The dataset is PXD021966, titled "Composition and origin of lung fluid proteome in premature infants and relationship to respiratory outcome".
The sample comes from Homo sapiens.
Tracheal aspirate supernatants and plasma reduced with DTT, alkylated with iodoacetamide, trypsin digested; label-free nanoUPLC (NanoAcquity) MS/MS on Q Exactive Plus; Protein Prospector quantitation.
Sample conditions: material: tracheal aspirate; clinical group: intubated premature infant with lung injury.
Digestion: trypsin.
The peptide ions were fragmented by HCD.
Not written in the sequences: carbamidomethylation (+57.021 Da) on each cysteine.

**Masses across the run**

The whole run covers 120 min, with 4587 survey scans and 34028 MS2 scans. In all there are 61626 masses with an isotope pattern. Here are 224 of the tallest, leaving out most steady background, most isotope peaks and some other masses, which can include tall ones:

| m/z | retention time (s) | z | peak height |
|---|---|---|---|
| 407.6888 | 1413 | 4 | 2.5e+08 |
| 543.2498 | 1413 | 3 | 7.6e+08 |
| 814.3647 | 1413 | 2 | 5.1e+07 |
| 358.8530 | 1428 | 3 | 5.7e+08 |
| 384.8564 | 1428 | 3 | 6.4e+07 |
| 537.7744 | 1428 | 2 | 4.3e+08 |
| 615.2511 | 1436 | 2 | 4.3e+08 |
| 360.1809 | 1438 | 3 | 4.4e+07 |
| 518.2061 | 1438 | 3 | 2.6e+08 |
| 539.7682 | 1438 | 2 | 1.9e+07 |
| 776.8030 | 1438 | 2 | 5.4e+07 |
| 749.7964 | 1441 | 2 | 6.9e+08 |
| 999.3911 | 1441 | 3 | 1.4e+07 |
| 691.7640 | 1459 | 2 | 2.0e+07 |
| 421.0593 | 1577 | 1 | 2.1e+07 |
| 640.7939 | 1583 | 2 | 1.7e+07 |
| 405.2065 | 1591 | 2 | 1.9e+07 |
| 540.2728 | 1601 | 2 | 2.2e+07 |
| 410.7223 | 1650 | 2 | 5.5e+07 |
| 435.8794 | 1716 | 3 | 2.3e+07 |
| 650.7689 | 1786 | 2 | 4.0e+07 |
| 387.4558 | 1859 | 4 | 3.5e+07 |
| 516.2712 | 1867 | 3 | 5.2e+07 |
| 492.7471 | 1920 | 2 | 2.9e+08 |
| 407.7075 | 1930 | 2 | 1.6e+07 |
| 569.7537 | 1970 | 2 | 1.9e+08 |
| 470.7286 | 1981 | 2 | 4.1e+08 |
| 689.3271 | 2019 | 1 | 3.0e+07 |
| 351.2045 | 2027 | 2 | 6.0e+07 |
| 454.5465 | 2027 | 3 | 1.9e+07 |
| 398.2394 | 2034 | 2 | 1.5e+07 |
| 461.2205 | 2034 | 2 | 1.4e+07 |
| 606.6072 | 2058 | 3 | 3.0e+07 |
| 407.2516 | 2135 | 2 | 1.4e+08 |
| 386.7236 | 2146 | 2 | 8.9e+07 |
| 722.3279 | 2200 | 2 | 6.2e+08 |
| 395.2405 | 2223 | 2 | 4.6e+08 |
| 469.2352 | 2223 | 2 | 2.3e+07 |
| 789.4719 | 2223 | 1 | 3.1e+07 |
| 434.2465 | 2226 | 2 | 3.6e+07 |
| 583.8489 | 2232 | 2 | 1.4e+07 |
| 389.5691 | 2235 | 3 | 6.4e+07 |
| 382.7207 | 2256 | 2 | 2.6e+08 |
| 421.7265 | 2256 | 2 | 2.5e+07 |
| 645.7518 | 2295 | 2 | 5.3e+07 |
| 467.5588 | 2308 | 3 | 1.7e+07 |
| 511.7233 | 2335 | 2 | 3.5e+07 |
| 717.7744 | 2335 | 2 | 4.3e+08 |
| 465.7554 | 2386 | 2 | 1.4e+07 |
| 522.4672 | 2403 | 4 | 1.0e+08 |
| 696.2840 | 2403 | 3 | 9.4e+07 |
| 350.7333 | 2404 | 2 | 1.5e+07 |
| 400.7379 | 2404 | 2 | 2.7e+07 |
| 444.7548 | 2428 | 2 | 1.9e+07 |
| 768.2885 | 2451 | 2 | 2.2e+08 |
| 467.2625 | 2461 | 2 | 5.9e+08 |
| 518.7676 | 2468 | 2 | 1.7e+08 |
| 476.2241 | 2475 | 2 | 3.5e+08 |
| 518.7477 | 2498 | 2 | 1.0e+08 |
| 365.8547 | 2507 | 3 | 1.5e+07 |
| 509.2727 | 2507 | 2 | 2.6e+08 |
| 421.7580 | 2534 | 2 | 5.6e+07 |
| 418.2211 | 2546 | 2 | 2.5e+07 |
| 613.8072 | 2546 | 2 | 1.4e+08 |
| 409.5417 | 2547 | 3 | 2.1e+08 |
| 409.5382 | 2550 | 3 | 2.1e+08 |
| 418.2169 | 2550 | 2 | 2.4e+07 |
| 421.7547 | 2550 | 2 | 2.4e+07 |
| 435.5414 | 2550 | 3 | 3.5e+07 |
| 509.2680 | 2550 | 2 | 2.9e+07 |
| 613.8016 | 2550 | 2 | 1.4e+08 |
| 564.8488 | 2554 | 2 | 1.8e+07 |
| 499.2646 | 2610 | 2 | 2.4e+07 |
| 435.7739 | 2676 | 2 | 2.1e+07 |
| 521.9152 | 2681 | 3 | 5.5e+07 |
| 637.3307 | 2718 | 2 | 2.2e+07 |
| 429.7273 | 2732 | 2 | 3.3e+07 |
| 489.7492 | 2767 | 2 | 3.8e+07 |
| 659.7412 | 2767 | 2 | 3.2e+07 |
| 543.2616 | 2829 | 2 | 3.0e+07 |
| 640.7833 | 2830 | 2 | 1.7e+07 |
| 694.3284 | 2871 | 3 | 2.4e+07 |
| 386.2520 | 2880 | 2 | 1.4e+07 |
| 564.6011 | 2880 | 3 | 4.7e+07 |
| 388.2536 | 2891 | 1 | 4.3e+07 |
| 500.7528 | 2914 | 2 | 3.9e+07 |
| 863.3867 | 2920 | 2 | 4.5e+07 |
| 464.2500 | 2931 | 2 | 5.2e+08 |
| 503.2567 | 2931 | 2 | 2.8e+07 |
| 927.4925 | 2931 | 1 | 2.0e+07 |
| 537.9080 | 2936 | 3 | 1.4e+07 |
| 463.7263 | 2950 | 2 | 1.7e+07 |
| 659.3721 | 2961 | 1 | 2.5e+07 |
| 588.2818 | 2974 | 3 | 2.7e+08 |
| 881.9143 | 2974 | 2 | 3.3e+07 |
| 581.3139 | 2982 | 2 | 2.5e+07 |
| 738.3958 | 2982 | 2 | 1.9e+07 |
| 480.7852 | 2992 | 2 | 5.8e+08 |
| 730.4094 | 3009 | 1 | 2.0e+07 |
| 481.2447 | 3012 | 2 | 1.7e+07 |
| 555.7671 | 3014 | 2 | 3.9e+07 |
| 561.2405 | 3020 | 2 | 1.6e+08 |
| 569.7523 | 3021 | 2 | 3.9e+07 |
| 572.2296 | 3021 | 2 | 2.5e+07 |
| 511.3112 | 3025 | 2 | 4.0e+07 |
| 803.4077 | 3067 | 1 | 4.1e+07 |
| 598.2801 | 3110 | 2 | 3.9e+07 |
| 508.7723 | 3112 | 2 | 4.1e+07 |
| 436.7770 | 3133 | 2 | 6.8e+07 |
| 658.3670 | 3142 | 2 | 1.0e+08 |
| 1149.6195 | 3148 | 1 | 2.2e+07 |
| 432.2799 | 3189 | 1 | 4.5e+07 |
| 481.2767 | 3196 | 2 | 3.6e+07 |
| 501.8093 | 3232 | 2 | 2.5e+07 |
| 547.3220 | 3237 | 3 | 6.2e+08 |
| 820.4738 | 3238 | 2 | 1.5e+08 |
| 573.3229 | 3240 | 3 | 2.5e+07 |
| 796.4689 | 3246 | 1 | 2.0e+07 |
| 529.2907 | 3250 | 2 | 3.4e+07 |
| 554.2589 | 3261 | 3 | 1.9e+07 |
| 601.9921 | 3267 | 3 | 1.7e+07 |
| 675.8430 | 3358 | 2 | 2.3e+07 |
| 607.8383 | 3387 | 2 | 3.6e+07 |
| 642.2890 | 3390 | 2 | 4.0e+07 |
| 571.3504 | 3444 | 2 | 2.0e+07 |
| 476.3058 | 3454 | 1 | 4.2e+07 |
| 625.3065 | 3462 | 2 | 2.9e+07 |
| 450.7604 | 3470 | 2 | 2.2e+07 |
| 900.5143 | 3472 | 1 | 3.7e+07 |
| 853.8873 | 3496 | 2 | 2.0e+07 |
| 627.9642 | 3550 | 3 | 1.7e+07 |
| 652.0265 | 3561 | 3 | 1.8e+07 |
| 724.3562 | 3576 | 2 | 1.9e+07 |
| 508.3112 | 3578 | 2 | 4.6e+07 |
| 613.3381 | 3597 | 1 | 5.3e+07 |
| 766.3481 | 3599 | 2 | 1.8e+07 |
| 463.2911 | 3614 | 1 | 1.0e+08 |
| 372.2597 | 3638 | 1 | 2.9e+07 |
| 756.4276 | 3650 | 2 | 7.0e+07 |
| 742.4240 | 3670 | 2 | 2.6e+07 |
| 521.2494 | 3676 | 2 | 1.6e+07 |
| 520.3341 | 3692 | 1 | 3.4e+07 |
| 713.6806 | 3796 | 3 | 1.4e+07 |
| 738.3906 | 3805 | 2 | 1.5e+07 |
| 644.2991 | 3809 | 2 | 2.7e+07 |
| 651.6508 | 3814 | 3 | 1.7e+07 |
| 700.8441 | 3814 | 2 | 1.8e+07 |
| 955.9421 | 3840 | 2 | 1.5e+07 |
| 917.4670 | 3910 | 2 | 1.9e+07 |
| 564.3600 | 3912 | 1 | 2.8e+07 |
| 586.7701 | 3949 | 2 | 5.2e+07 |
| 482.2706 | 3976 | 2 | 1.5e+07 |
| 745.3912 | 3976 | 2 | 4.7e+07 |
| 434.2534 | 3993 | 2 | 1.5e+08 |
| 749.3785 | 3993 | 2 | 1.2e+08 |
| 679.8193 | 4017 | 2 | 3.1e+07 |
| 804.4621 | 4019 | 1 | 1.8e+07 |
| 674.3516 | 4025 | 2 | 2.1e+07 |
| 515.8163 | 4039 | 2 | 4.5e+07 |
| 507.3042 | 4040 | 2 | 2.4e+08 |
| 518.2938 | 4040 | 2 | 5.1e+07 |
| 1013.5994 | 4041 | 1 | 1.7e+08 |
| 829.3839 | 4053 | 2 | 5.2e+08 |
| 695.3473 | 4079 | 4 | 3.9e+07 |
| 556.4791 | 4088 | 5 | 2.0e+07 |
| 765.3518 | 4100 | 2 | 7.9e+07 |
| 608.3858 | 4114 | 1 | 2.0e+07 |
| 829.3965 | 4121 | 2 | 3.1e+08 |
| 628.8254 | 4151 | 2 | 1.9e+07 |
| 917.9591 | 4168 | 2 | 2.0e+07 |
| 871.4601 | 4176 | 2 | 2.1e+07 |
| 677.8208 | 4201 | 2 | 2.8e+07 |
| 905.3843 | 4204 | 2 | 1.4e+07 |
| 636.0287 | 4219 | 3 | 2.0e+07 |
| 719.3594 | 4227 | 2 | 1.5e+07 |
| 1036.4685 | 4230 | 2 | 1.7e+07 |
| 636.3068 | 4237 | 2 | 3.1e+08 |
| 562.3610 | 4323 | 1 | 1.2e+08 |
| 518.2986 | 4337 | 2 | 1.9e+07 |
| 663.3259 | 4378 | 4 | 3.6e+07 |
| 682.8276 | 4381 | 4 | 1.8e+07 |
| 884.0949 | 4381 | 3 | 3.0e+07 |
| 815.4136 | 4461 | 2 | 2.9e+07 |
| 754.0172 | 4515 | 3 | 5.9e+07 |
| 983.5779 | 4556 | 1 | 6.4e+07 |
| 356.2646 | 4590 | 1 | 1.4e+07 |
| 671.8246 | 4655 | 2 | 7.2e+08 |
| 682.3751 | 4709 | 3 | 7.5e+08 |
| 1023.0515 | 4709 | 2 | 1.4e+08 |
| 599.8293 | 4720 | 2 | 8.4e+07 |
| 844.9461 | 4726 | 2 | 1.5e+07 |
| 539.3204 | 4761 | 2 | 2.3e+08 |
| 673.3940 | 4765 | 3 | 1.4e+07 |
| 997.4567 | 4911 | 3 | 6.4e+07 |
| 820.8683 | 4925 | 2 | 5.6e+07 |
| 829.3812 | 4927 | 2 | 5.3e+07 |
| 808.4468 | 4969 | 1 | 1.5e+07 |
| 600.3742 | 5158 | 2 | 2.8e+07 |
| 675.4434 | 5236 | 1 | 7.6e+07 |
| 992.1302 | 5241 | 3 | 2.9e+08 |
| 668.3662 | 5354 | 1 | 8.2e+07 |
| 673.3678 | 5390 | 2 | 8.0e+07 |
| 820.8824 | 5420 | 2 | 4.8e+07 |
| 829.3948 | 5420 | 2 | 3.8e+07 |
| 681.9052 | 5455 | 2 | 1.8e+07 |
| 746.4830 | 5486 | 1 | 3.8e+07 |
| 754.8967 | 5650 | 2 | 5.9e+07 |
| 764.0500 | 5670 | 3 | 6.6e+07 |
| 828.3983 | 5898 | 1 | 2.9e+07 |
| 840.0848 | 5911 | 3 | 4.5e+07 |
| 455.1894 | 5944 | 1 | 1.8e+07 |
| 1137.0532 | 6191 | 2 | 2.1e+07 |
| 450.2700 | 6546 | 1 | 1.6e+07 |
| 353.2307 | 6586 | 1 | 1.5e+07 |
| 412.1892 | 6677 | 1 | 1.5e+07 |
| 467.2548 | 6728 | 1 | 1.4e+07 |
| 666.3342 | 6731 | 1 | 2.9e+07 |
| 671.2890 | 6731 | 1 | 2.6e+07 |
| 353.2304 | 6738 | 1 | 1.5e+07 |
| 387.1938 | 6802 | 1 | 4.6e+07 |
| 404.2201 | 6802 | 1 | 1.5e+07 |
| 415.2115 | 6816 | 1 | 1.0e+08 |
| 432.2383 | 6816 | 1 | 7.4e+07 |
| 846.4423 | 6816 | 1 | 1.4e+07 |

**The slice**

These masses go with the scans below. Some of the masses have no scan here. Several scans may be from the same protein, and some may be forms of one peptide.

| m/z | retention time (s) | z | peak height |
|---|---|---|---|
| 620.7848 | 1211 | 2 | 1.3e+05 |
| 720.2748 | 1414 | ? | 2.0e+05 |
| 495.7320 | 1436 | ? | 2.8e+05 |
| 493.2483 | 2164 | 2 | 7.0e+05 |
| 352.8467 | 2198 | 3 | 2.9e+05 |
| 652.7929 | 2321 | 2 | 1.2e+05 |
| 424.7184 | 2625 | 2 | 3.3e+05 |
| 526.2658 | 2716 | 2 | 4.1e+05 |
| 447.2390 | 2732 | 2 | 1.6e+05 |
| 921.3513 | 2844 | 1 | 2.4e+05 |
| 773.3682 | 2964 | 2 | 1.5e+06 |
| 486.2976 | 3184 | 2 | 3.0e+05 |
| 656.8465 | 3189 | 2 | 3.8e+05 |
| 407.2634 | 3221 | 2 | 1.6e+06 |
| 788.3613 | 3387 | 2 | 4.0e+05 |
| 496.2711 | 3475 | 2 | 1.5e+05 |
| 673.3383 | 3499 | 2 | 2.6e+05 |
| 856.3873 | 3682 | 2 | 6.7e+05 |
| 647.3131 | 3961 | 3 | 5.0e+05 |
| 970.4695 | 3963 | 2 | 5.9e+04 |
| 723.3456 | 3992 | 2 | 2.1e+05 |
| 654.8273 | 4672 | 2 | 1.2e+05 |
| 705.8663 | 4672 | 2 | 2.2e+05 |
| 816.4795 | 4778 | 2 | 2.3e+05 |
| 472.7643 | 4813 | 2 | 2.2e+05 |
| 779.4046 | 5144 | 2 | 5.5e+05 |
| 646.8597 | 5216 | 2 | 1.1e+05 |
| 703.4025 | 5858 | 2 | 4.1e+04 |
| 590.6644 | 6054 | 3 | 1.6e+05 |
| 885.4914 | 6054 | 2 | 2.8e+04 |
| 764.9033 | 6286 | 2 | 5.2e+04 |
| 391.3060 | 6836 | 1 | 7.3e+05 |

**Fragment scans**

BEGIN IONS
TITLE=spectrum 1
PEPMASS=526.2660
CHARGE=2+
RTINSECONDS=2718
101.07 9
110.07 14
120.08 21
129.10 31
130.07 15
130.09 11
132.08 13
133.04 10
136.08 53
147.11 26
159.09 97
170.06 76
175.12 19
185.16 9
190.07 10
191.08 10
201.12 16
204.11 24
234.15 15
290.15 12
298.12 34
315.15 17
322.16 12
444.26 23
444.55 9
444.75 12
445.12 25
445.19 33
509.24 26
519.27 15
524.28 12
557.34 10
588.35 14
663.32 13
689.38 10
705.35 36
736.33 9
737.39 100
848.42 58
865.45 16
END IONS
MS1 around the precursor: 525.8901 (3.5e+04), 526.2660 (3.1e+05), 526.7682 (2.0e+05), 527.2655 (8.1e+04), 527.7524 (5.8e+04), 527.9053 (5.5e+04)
Fragment matches: 737.39 y7; 159.09 immonium W; 848.42 y8-17; 298.12 b2-17; 129.10 y1-18; 147.11 y1; 315.15 b2; 865.45 y8; 234.15 y2; 130.09 y1-17; 101.07 immonium Q
Peptide candidates: {"WQGTMTLSK": 0.99}

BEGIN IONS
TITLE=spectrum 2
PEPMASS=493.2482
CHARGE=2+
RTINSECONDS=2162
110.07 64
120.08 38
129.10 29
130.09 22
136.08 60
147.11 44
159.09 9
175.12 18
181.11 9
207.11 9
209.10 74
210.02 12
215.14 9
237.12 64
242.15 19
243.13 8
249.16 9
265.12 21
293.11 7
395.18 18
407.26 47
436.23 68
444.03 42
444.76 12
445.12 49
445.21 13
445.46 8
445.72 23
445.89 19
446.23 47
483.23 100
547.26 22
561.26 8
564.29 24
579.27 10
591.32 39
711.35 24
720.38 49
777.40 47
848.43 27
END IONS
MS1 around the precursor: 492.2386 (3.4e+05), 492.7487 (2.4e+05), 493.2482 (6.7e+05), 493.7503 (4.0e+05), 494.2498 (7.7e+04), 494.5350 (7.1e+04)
Fragment matches: 209.10 b2; 110.07 immonium H; 136.08 immonium Y; 777.40 y6; 147.11 y1; 591.32 y5; 129.10 y1-18; 848.43 y7; 130.09 y1-17; 395.18 b3; 445.21 int(PSPY); 579.27 b5; 159.09 immonium W; 181.11 a2; 561.26 b5-18
Peptide candidates: {"HAWPSPYK": 0.99}

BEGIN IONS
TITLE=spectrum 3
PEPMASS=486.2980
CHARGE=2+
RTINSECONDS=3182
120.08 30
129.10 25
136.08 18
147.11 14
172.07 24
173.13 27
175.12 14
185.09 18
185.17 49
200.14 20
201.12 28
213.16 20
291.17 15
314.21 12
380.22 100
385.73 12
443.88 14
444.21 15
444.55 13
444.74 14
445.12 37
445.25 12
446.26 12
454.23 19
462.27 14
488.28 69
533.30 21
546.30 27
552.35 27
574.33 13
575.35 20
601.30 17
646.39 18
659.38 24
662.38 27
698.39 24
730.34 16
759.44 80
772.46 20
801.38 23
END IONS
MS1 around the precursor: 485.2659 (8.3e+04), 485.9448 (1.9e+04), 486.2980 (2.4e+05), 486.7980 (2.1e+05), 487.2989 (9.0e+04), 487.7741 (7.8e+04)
Fragment matches: 380.22 y7^2+; 759.44 y7; 185.17 a2; 662.38 y6; 213.16 b2; 575.35 y5; 175.12 y1; 462.27 y4; 314.21 int(SLI)
Peptide candidates: {"VLPSLISSR": 0.99}

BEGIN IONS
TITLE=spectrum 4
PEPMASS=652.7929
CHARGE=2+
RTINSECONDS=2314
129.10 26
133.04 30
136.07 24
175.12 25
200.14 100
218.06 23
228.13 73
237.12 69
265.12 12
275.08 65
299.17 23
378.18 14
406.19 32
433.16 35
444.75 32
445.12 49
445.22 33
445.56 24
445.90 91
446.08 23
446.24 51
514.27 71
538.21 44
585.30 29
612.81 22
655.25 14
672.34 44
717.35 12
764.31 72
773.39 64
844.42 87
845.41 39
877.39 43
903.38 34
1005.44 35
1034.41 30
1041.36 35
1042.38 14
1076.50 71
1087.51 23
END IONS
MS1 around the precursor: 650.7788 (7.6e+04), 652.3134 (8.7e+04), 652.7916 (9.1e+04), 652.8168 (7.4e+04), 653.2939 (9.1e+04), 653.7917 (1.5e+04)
Fragment matches: 844.42 y9; 514.27 y5; 275.08 b3; 773.39 y8; 672.34 y7; 133.04 immonium C(cam); 585.30 y6; 175.12 y1; 218.06 b2; 1087.51 y11
Peptide candidates: {"GCGWATSAPGNAR": 0.99}

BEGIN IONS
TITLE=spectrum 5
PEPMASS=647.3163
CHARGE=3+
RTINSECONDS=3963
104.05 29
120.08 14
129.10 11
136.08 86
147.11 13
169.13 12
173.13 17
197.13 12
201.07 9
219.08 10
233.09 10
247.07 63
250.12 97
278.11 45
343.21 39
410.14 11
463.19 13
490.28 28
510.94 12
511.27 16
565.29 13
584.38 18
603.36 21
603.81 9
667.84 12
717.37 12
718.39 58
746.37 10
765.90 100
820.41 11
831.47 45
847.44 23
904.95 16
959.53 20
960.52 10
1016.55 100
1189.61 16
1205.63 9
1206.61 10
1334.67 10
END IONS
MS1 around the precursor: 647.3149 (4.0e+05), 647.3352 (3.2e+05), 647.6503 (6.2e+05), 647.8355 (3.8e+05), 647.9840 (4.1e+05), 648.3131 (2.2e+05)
Fragment matches: 765.90 y13^2+; 136.08 immonium Y; 247.07 b2; 104.05 immonium M; 847.44 y14^2+; 584.38 y5; 904.95 y15^2+; 511.27 y13^3+ 13C; 120.08 immonium F; 147.11 y1; 565.29 y14^3+; 510.94 y13^3+; 717.37 y12^2+; 667.84 y11^2+; 129.10 y1-18; 410.14 b3; 1334.67 y11; 219.08 a2; 1205.63 y10
Peptide candidates: {"MDYPVEDAFCKPQLVK": 0.99}

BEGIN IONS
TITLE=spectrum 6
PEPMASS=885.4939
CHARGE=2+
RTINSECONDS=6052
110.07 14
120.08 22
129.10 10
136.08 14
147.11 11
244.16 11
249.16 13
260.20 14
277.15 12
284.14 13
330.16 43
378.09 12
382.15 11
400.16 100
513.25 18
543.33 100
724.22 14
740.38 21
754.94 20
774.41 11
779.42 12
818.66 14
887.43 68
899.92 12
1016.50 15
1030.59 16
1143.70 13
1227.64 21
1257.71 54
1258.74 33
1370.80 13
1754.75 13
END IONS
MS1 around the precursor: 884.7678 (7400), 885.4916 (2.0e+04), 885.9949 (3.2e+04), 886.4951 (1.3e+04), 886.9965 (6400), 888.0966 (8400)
Fragment matches: 400.16 b3; 543.33 y4; 887.43 b7; 1257.71 y10; 120.08 immonium F; 740.38 b6; 1227.64 b10; 513.25 b4; 1030.59 y8; 110.07 immonium H; 260.20 y2; 1143.70 y9; 284.14 int(PW); 1370.80 y11; 147.11 y1; 382.15 b3-18; 129.10 y1-18
Peptide candidates: {"DFHINLFQVLPWLK": 0.99}

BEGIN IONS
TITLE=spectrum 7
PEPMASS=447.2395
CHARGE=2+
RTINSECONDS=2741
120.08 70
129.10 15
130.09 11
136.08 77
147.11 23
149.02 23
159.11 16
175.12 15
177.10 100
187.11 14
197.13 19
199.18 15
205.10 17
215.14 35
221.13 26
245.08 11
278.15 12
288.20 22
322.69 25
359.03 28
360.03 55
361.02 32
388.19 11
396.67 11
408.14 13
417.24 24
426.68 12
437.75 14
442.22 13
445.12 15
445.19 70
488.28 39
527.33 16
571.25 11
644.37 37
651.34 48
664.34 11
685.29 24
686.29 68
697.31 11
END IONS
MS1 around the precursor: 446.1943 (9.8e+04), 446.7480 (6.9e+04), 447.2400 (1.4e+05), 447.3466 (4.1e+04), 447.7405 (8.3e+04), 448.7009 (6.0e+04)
Fragment matches: 136.08 immonium Y; 651.34 y5; 488.28 y4; 215.14 a2; 417.24 y3; 288.20 y2; 175.12 y1; 388.19 b3-18
Peptide candidates: {"ELYAELR": 0.99}

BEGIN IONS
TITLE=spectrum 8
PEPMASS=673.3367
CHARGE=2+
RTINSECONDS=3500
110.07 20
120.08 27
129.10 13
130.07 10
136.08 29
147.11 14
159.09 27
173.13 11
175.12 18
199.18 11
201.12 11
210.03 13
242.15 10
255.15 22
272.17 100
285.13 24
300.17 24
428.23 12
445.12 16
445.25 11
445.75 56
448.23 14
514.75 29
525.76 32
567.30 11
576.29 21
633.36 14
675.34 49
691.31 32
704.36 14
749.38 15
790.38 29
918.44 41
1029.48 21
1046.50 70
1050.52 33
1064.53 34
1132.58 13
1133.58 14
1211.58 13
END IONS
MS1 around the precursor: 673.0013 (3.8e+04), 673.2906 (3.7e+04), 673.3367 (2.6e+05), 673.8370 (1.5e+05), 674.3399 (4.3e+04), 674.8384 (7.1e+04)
Fragment matches: 272.17 a2; 1046.50 y8; 918.44 y7; 691.31 y5; 790.38 y6; 514.75 y8-18^2+; 159.09 immonium W; 300.17 b2; 1029.48 y8-17; 576.29 y4; 175.12 y1; 448.23 y3; 428.23 b3; 242.15 int(IQ)
Peptide candidates: {"WIQQVDQSWR": 0.99}

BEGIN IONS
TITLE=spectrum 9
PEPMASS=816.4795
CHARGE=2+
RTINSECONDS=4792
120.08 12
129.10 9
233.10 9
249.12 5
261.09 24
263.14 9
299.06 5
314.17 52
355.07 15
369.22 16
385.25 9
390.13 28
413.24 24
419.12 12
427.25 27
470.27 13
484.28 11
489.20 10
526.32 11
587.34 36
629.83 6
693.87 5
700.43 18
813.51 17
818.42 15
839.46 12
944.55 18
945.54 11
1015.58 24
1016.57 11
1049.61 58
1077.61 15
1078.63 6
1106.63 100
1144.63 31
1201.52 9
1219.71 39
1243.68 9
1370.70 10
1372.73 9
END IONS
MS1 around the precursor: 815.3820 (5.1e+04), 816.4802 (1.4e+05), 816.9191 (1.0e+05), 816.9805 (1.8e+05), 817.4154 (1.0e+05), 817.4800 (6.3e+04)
Fragment matches: 1106.63 y10; 1049.61 y9; 314.17 b3; 1219.71 y11; 427.25 int(DVVL); 413.24 b4; 700.43 y13-18^2+; 369.22 y3; 470.27 y4; 839.46 y7; 526.32 b5; 385.25 a4
Peptide candidates: {"VDVVLGPIQLQTPPR": 0.99}
Another precursor seems to contribute: MEEVEAMLLPETLK, charge 2, m/z 816.92; its peaks: 261.09 b2; 390.13 b3; 489.20 b4; 587.34 y5; 1015.58 y9; 1144.63 y10; 1372.73 y12

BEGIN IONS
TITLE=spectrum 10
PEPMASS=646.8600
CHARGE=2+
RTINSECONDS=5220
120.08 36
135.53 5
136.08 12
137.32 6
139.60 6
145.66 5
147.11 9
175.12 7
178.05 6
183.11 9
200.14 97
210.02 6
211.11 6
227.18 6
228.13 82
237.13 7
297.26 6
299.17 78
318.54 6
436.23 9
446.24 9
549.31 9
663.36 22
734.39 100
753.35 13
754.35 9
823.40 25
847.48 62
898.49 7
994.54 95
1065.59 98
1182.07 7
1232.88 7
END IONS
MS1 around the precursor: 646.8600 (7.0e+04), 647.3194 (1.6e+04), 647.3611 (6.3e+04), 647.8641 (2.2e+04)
Fragment matches: 734.39 y6; 1065.59 y9; 200.14 a2; 994.54 y8; 228.13 b2; 299.17 b3; 847.48 y7; 120.08 immonium F; 663.36 y5; 436.23 y3; 446.24 b4; 549.31 y4; 175.12 y1; 211.11 b2-17
Peptide candidates: {"NLAFIANLFNR": 0.99}

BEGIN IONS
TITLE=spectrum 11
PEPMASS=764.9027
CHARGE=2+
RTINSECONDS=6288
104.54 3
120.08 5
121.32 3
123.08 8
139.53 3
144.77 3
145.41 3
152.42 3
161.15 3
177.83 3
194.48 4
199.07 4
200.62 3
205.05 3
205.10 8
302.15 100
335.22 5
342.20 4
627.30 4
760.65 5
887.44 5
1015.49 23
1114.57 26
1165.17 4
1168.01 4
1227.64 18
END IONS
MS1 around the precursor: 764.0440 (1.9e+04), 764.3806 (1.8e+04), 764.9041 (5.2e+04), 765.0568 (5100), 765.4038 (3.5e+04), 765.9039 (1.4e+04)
Compared with scan 6, the neutral mass is about 241.18 Da lighter. The peaks in common include that scan's b7 and b10. Shifted by that mass: that scan's y4 to 302.15 (y2 here).
Fragment matches: 302.15 y2; 1114.57 b9; 1015.49 b8; 1227.64 b10; 205.10 y1; 120.08 immonium F; 887.44 b7; 627.30 b5
Peptide candidates: {"DFHINLFQVLPW": 0.99}

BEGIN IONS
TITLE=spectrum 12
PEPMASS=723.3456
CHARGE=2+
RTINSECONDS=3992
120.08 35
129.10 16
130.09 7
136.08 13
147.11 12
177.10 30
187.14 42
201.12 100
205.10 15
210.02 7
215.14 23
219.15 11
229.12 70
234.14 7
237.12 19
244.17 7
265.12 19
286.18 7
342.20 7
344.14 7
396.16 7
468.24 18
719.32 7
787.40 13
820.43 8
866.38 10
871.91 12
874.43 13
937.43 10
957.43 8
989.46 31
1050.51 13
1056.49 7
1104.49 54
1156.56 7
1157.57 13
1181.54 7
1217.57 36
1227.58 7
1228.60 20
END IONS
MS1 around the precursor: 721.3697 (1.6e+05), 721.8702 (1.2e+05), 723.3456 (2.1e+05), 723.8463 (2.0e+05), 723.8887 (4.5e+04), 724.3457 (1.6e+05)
Fragment matches: 201.12 a2; 229.12 b2; 1104.49 y10; 1217.57 y11; 989.46 y9; 468.24 y4; 129.10 y1-18; 136.08 immonium Y; 787.40 y7; 874.43 y8; 147.11 y1; 130.09 y1-17; 344.14 int(LDD); 342.20 b3
Peptide candidates: {"DILDDSGYVSAYK": 0.99}

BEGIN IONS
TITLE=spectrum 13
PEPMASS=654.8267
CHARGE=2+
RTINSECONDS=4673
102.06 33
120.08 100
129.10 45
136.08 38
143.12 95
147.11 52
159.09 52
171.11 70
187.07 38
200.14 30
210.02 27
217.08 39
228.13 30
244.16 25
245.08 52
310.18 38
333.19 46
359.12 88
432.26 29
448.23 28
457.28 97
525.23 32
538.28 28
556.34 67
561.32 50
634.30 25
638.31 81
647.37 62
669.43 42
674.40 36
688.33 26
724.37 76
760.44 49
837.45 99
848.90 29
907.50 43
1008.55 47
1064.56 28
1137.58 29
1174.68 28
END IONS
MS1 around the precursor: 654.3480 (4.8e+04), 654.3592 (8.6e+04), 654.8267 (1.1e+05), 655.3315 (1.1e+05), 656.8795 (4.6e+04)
Fragment matches: 837.45 y6; 359.12 b3; 724.37 y5; 159.09 immonium W; 245.08 b2; 147.11 y1; 129.10 y1-18; 217.08 a2; 310.18 y2; 136.08 immonium Y; 102.06 immonium E; 538.28 y4; 1064.56 y8
Peptide candidates: {"DENILWLDYK": 0.99}

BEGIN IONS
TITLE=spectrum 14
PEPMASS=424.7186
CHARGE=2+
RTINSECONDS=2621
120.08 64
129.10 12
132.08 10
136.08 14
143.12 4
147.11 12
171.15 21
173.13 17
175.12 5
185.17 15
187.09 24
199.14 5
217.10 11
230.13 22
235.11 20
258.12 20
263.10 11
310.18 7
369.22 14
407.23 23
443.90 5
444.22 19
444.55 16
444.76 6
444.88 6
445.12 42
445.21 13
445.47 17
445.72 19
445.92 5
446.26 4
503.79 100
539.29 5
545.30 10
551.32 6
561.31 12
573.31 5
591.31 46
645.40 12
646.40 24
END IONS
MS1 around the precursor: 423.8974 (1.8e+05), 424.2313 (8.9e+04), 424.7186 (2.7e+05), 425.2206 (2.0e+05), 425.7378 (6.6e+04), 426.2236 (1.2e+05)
Against scan 2, this peptide measures about 137.06 Da lighter. Recurring here: scan 2's y1 and y5. Shifted by that mass: scan 2's b3 to 258.12 (b2 here).
Fragment matches: 591.31 y5; 407.23 y3; 230.13 a2; 258.12 b2; 136.08 immonium Y; 445.21 int(PSPY); 129.10 y1-18; 147.11 y1; 310.18 y2; 573.31 y5-18
Peptide candidates: {"AWPSPYK": 0.95}

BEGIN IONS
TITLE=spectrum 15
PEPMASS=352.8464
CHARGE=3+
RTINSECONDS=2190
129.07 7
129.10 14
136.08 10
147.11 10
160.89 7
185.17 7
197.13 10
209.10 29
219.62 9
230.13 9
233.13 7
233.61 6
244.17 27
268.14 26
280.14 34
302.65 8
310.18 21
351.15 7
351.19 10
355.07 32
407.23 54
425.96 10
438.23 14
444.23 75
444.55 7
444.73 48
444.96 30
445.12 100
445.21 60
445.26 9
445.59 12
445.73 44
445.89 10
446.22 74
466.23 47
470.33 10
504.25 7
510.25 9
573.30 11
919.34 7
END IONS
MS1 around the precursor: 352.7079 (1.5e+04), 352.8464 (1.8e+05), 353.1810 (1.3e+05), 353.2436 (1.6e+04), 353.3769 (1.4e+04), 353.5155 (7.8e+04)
Compared with scan 2, this peptide measures about 71.04 Da heavier. Recurring here: that scan's y1. Moved by the same mass: that scan's b2 to 280.14 (b3 here), b3 to 466.23 (b4 here).
Fragment matches: 407.23 y3; 466.23 b4; 280.14 b3; 209.10 b2; 310.18 y2; 129.10 y1-18; 438.23 a4; 573.30 y5-18; 147.11 y1; 136.08 immonium Y; 233.61 b4^2+
Peptide candidates: {"AHAWPSPYK": 0.99}

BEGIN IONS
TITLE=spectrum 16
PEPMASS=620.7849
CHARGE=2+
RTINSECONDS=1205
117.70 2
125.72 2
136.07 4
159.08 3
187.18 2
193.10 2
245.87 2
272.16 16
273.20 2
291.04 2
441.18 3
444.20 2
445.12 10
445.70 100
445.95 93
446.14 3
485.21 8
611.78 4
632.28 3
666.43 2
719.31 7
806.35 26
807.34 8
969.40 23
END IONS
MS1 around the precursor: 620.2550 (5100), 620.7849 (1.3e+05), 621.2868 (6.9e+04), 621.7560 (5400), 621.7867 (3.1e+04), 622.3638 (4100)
Fragment matches: 806.35 y7; 969.40 y8; 272.16 b3; 485.21 y8^2+; 719.31 y6; 611.78 precursor-18^2+; 136.07 immonium Y; 159.08 b2; 632.28 y5; 444.20 y3
Peptide candidates: {"TGIYSSTSCHK": 0.99}

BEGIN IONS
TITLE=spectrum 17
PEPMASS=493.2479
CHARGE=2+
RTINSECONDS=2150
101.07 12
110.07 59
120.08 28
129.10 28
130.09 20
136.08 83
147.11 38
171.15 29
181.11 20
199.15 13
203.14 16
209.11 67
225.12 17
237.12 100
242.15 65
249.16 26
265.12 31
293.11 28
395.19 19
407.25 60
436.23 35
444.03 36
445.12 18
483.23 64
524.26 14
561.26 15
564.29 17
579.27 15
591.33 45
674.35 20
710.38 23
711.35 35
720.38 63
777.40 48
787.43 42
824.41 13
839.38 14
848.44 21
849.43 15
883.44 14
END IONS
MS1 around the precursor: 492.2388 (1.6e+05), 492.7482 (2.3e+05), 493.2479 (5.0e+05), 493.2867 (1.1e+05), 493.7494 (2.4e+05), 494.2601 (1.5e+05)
The same precursor as scan 2 and at about the same time. Recurring here: that scan's b2, b3, b5, y1, y5, y6 and y7.
Fragment matches: 136.08 immonium Y; 209.11 b2; 110.07 immonium H; 777.40 y6; 591.33 y5; 147.11 y1; 129.10 y1-18; 848.44 y7; 130.09 y1-17; 181.11 a2; 395.19 b3; 561.26 b5-18; 579.27 b5; 839.38 b7
Peptide candidates: {"HAWPSPYK": 0.99}

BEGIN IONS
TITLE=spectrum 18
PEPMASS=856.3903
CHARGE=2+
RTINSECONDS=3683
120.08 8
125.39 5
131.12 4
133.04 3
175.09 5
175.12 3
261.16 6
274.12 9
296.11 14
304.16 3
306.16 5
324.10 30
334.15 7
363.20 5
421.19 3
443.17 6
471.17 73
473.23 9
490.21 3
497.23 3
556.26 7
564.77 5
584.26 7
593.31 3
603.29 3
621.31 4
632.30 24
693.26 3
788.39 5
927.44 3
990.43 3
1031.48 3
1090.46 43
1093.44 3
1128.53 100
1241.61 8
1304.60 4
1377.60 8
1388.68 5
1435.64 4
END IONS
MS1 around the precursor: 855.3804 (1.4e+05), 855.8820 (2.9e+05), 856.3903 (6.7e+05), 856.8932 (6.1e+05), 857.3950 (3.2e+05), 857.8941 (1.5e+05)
Fragment matches: 1128.53 y11; 471.17 b3; 324.10 b2; 632.30 y6; 296.11 a2; 1241.61 y12; 120.08 immonium F; 556.26 y11-17^2+; 584.26 b4; 443.17 a3; 788.39 y8; 363.20 y3; 564.77 y11^2+; 1388.68 y13; 621.31 y12^2+; 497.23 int(PNEGV); 133.04 a1; 175.12 y1; 1031.48 y10
Peptide candidates: {"CYFIPNEGVPGDSTR": 0.99}

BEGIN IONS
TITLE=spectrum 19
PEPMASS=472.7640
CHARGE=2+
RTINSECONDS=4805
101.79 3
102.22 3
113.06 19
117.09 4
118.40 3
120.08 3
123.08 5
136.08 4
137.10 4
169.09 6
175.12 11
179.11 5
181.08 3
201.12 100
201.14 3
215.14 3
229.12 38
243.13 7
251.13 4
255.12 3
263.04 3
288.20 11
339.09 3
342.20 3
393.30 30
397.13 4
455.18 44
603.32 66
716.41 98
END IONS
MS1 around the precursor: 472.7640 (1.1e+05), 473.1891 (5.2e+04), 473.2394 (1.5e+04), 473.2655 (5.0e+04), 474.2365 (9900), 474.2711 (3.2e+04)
Fragment matches: 201.12 a2; 716.41 y5; 603.32 y4; 229.12 b2; 175.12 y1; 288.20 y2; 243.13 int(LE); 342.20 b3; 215.14 int(LE-28)
Peptide candidates: {"DLLEWIR": 0.80}

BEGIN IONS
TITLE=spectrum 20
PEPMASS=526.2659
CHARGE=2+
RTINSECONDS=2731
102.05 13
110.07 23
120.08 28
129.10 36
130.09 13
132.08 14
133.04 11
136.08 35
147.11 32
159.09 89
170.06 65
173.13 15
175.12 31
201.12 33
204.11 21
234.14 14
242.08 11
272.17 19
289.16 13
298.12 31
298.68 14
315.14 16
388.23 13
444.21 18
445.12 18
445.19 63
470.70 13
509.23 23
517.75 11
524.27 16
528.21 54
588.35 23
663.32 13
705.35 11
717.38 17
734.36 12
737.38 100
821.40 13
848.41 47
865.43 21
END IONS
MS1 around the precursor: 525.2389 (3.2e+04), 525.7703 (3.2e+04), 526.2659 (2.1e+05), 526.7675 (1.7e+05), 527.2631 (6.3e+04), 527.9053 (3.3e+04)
The same precursor as scan 1 and at about the same time. Shared peaks include scan 1's b2, y1, y2, y7 and y8.
Fragment matches: 737.38 y7; 159.09 immonium W; 848.41 y8-17; 129.10 y1-18; 147.11 y1; 298.12 b2-17; 865.43 y8; 315.14 b2; 234.14 y2; 130.09 y1-17; 517.75 precursor-17^2+
Peptide candidates: {"WQGTMTLSK": 0.99}

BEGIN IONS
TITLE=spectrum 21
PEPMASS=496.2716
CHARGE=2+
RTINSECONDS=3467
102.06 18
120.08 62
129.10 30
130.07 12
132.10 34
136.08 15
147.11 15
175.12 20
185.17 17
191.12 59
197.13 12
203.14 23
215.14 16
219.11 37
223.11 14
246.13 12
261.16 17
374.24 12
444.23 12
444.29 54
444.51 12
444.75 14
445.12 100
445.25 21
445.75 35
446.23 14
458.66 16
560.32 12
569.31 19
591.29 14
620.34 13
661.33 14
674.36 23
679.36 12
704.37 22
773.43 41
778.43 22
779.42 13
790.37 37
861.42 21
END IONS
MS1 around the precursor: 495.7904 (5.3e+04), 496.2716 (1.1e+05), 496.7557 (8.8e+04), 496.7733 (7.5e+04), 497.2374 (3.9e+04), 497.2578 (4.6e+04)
Fragment matches: 120.08 immonium F; 191.12 a2; 773.43 y6; 219.11 b2; 129.10 y1-18; 674.36 y5; 261.16 y2; 147.11 y1; 374.24 y3; 560.32 y4
Peptide candidates: {"AFVNWINK": 0.99}

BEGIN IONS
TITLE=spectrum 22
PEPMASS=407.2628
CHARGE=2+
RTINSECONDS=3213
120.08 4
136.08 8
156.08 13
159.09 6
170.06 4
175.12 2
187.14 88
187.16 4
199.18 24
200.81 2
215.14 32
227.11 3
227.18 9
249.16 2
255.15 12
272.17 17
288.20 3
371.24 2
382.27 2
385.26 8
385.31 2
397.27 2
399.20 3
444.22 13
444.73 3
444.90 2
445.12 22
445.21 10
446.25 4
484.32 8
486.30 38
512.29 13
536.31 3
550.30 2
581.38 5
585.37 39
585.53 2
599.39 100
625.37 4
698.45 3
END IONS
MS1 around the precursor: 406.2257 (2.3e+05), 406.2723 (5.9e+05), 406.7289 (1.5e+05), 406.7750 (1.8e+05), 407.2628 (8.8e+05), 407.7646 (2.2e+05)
Fragment matches: 599.39 y5; 187.14 a2; 486.30 y4; 215.14 b2; 385.26 y3; 581.38 y5-18; 288.20 y2; 175.12 y1
Peptide candidates: {"ITLTPLR": 0.99}

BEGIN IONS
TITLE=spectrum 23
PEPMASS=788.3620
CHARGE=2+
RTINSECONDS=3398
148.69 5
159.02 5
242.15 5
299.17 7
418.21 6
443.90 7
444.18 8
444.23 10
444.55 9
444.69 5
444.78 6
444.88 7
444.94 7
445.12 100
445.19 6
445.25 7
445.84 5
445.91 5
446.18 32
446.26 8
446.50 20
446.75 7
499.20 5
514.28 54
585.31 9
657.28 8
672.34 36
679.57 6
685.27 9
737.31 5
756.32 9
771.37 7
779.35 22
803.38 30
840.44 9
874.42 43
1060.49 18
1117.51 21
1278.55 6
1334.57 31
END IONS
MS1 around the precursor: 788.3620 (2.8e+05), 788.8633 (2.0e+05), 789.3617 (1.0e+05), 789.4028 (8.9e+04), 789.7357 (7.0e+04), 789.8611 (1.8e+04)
Fragment matches: 514.28 y5; 874.42 y9; 672.34 y7; 1334.57 y13; 803.38 y8; 779.35 precursor-18^2+; 1117.51 y11; 1060.49 y10; 585.31 y6; 756.32 b7-17; 685.27 b6-17; 299.17 b3; 499.20 b5-17; 242.15 b2
Peptide candidates: {"QLGCGWAMSAPGNAR": 0.99}

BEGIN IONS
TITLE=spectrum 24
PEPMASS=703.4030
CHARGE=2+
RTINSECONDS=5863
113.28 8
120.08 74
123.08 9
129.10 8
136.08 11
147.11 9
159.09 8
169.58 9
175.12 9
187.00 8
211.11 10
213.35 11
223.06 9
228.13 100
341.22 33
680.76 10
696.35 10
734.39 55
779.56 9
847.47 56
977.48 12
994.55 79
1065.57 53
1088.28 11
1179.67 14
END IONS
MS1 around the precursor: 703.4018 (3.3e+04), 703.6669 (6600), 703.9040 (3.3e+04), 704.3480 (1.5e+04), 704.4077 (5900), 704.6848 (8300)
Relative to scan 10, this peptide measures about 113.09 Da heavier. The peaks in common include scan 10's y1, y6, y7, y8 and y9. Shifted by that mass: scan 10's b2 to 341.22 (b3 here).
Fragment matches: 228.13 b2; 994.55 y8; 120.08 immonium F; 847.47 y7; 734.39 y6; 1065.57 y9; 341.22 b3; 211.11 b2-17; 175.12 y1
Peptide candidates: {"LNLAFIANLFNR": 0.99}

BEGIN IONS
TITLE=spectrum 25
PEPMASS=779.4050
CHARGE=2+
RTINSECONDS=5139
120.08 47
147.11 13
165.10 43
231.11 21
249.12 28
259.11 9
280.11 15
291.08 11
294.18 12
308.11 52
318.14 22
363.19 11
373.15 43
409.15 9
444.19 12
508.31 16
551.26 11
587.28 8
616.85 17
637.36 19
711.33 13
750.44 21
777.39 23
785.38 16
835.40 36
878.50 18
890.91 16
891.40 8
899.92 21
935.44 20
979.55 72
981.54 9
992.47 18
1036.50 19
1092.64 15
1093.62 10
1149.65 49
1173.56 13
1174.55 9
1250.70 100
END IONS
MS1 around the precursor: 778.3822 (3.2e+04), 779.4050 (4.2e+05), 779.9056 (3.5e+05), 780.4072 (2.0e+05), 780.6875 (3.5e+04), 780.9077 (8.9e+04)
Fragment matches: 1250.70 y11; 979.55 y8; 308.11 b2; 1149.65 y10; 120.08 immonium F; 750.44 y6; 637.36 y5; 878.50 y7; 616.85 y11-18^2+; 508.31 y4; 280.11 a2; 147.11 y1; 294.18 y2; 409.15 b3
Peptide candidates: {"FCTGLTQIETLFK": 0.99}

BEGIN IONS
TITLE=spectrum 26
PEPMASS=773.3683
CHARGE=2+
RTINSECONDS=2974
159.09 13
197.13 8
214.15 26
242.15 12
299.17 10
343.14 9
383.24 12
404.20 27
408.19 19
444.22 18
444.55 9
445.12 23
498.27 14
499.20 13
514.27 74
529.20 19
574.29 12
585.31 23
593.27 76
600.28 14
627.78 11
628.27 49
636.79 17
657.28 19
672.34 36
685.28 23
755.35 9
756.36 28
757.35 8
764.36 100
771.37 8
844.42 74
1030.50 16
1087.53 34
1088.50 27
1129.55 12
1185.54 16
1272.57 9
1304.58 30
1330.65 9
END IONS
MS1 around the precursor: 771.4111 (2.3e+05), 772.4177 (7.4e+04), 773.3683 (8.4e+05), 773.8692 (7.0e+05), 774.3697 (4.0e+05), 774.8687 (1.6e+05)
Compared with scan 4, this peptide measures about 241.15 Da heavier. Shared peaks include that scan's y5, y6, y7, y9 and y11.
Fragment matches: 764.36 precursor-18^2+; 514.27 y5; 844.42 y9; 672.34 y7; 1087.53 y11; 1304.58 y13; 756.36 y8-17; 214.15 a2; 685.28 b6-17; 585.31 y6; 1030.50 y10; 499.20 b5-17; 159.09 immonium W; 242.15 b2; 299.17 b3
Peptide candidates: {"QLGCGWATSAPGNAR": 0.99}

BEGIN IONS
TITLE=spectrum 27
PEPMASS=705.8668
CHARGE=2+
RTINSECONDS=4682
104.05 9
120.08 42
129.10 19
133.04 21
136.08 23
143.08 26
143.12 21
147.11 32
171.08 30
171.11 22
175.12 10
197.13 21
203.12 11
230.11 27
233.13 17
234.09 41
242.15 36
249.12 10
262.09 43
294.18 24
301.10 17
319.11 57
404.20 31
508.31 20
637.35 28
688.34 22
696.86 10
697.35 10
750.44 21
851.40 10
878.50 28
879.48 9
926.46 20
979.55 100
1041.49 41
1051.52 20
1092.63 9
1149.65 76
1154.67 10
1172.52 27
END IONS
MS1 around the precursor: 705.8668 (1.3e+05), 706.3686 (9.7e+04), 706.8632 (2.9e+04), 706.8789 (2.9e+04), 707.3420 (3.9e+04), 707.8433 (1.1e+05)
Compared with scan 25, the neutral mass is about 147.08 Da lighter. Shared peaks include that scan's y1, y2, y4, y5, y6, y7, y8 and y10.
Fragment matches: 979.55 y8; 1149.65 y10; 319.11 b3; 262.09 b2; 120.08 immonium F; 234.09 a2; 242.15 int(QI); 147.11 y1; 637.35 y5; 878.50 y7; 230.11 int(TQ); 294.18 y2; 171.11 int(GL); 750.44 y6; 133.04 a1; 143.12 int(GL-28); 508.31 y4; 129.10 y1-18; 301.10 b3-18; 697.35 precursor-17^2+; 696.86 precursor-18^2+; 1092.63 y9
Peptide candidates: {"CTGLTQIETLFK": 0.99}

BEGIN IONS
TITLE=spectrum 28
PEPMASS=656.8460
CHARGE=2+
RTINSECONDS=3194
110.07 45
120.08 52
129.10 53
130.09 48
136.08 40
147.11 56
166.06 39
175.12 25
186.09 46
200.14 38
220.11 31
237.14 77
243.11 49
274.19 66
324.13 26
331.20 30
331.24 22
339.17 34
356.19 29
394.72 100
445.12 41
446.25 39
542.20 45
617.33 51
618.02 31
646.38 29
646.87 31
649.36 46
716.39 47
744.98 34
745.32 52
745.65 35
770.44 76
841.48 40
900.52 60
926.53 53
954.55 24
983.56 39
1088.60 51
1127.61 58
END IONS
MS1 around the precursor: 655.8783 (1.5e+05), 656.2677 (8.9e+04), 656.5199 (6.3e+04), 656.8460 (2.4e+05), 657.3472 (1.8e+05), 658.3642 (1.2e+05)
Fragment matches: 274.19 y2; 1127.61 y11; 926.53 y8; 617.33 y5; 243.11 b3; 716.39 y6; 186.09 b2; 983.56 y9; 175.12 y1
Peptide candidates: {"GQGSGPIVLDDVR": 0.99}

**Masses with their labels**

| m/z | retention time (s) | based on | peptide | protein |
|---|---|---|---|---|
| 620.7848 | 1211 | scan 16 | TGIYSSTSCHK | CTSH |
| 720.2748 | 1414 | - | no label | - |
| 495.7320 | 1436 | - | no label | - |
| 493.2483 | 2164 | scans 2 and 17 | HAWPSPYK | GPRC5A |
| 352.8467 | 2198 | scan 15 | AHAWPSPYK | GPRC5A |
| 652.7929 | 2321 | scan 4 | GCGWATSAPGNAR | DMBT1 |
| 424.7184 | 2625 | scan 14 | AWPSPYK | GPRC5A |
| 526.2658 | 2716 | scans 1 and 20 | WQGTMTLSK | CST3 |
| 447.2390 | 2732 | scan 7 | ELYAELR | CKB (or a close relative) |
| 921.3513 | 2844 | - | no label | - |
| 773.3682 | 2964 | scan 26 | QLGCGWATSAPGNAR | DMBT1 |
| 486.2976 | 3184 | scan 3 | VLPSLISSR | SELENBP1 |
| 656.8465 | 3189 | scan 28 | GQGSGPIVLDDVR | DMBT1 |
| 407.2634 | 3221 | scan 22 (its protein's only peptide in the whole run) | ITLTPLR | SYNGR2 (rests on one peptide) |
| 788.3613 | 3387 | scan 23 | QLGCGWAMSAPGNAR | DMBT1 |
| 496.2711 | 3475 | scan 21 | AFVNWINK | LCP1 (or a close relative) |
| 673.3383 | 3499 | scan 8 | WIQQVDQSWR | FOLR1 |
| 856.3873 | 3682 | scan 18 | CYFIPNEGVPGDSTR | MSMB |
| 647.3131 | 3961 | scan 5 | MDYPVEDAFCKPQLVK | GPRC5A |
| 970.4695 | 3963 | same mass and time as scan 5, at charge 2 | MDYPVEDAFCKPQLVK | GPRC5A |
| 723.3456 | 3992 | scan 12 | DILDDSGYVSAYK | TPPP3 |
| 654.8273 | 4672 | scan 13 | DENILWLDYK | PKM |
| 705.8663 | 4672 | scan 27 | CTGLTQIETLFK | CKB |
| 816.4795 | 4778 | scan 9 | VDVVLGPIQLQTPPR | DMBT1 |
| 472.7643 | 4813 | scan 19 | DLLEWIR (uncertain) | ACTN4 (or a close relative), if the peptide is right |
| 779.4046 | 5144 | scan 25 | FCTGLTQIETLFK | CKB |
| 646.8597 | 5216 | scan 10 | NLAFIANLFNR | LCP1 |
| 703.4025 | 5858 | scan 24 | LNLAFIANLFNR | LCP1 |
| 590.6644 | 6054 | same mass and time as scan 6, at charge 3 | DFHINLFQVLPWLK | CFB |
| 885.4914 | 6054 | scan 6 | DFHINLFQVLPWLK | CFB |
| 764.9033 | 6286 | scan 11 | DFHINLFQVLPW | CFB |
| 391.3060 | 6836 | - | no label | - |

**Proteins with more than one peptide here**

- Scans 2, 5, 14, 15 and 17: 4 peptides of Retinoic acid-induced protein 3 (GPRC5A, Q8NFJ5). These scans cover residues 275-290 and 340-348 of its 357 residues.
- Scans 4, 9, 23, 26 and 28: 5 peptides of Scavenger receptor cysteine-rich domain-containing protein DMBT1 (DMBT1, Q9UGM3). These scans cover residues 290-302, 403-417, 1033-1047 and 2393-2407 of its 2413 residues.
- Scans 6 and 11: 2 peptides of Complement factor B (CFB, P00751). These scans cover residues 740-753 of its 764 residues.
- Scans 7, 25 and 27: 3 peptides of Creatine kinase B-type (CKB, P12277). These scans cover residues 37-43 and 253-265 of its 381 residues. 1 of the peptides could also come from a close relative.
- Scans 10, 21 and 24: 3 peptides of Plastin-2 (LCP1, P13796). These scans cover residues 125-132 and 362-373 of its 627 residues. 1 of the peptides could also come from a close relative.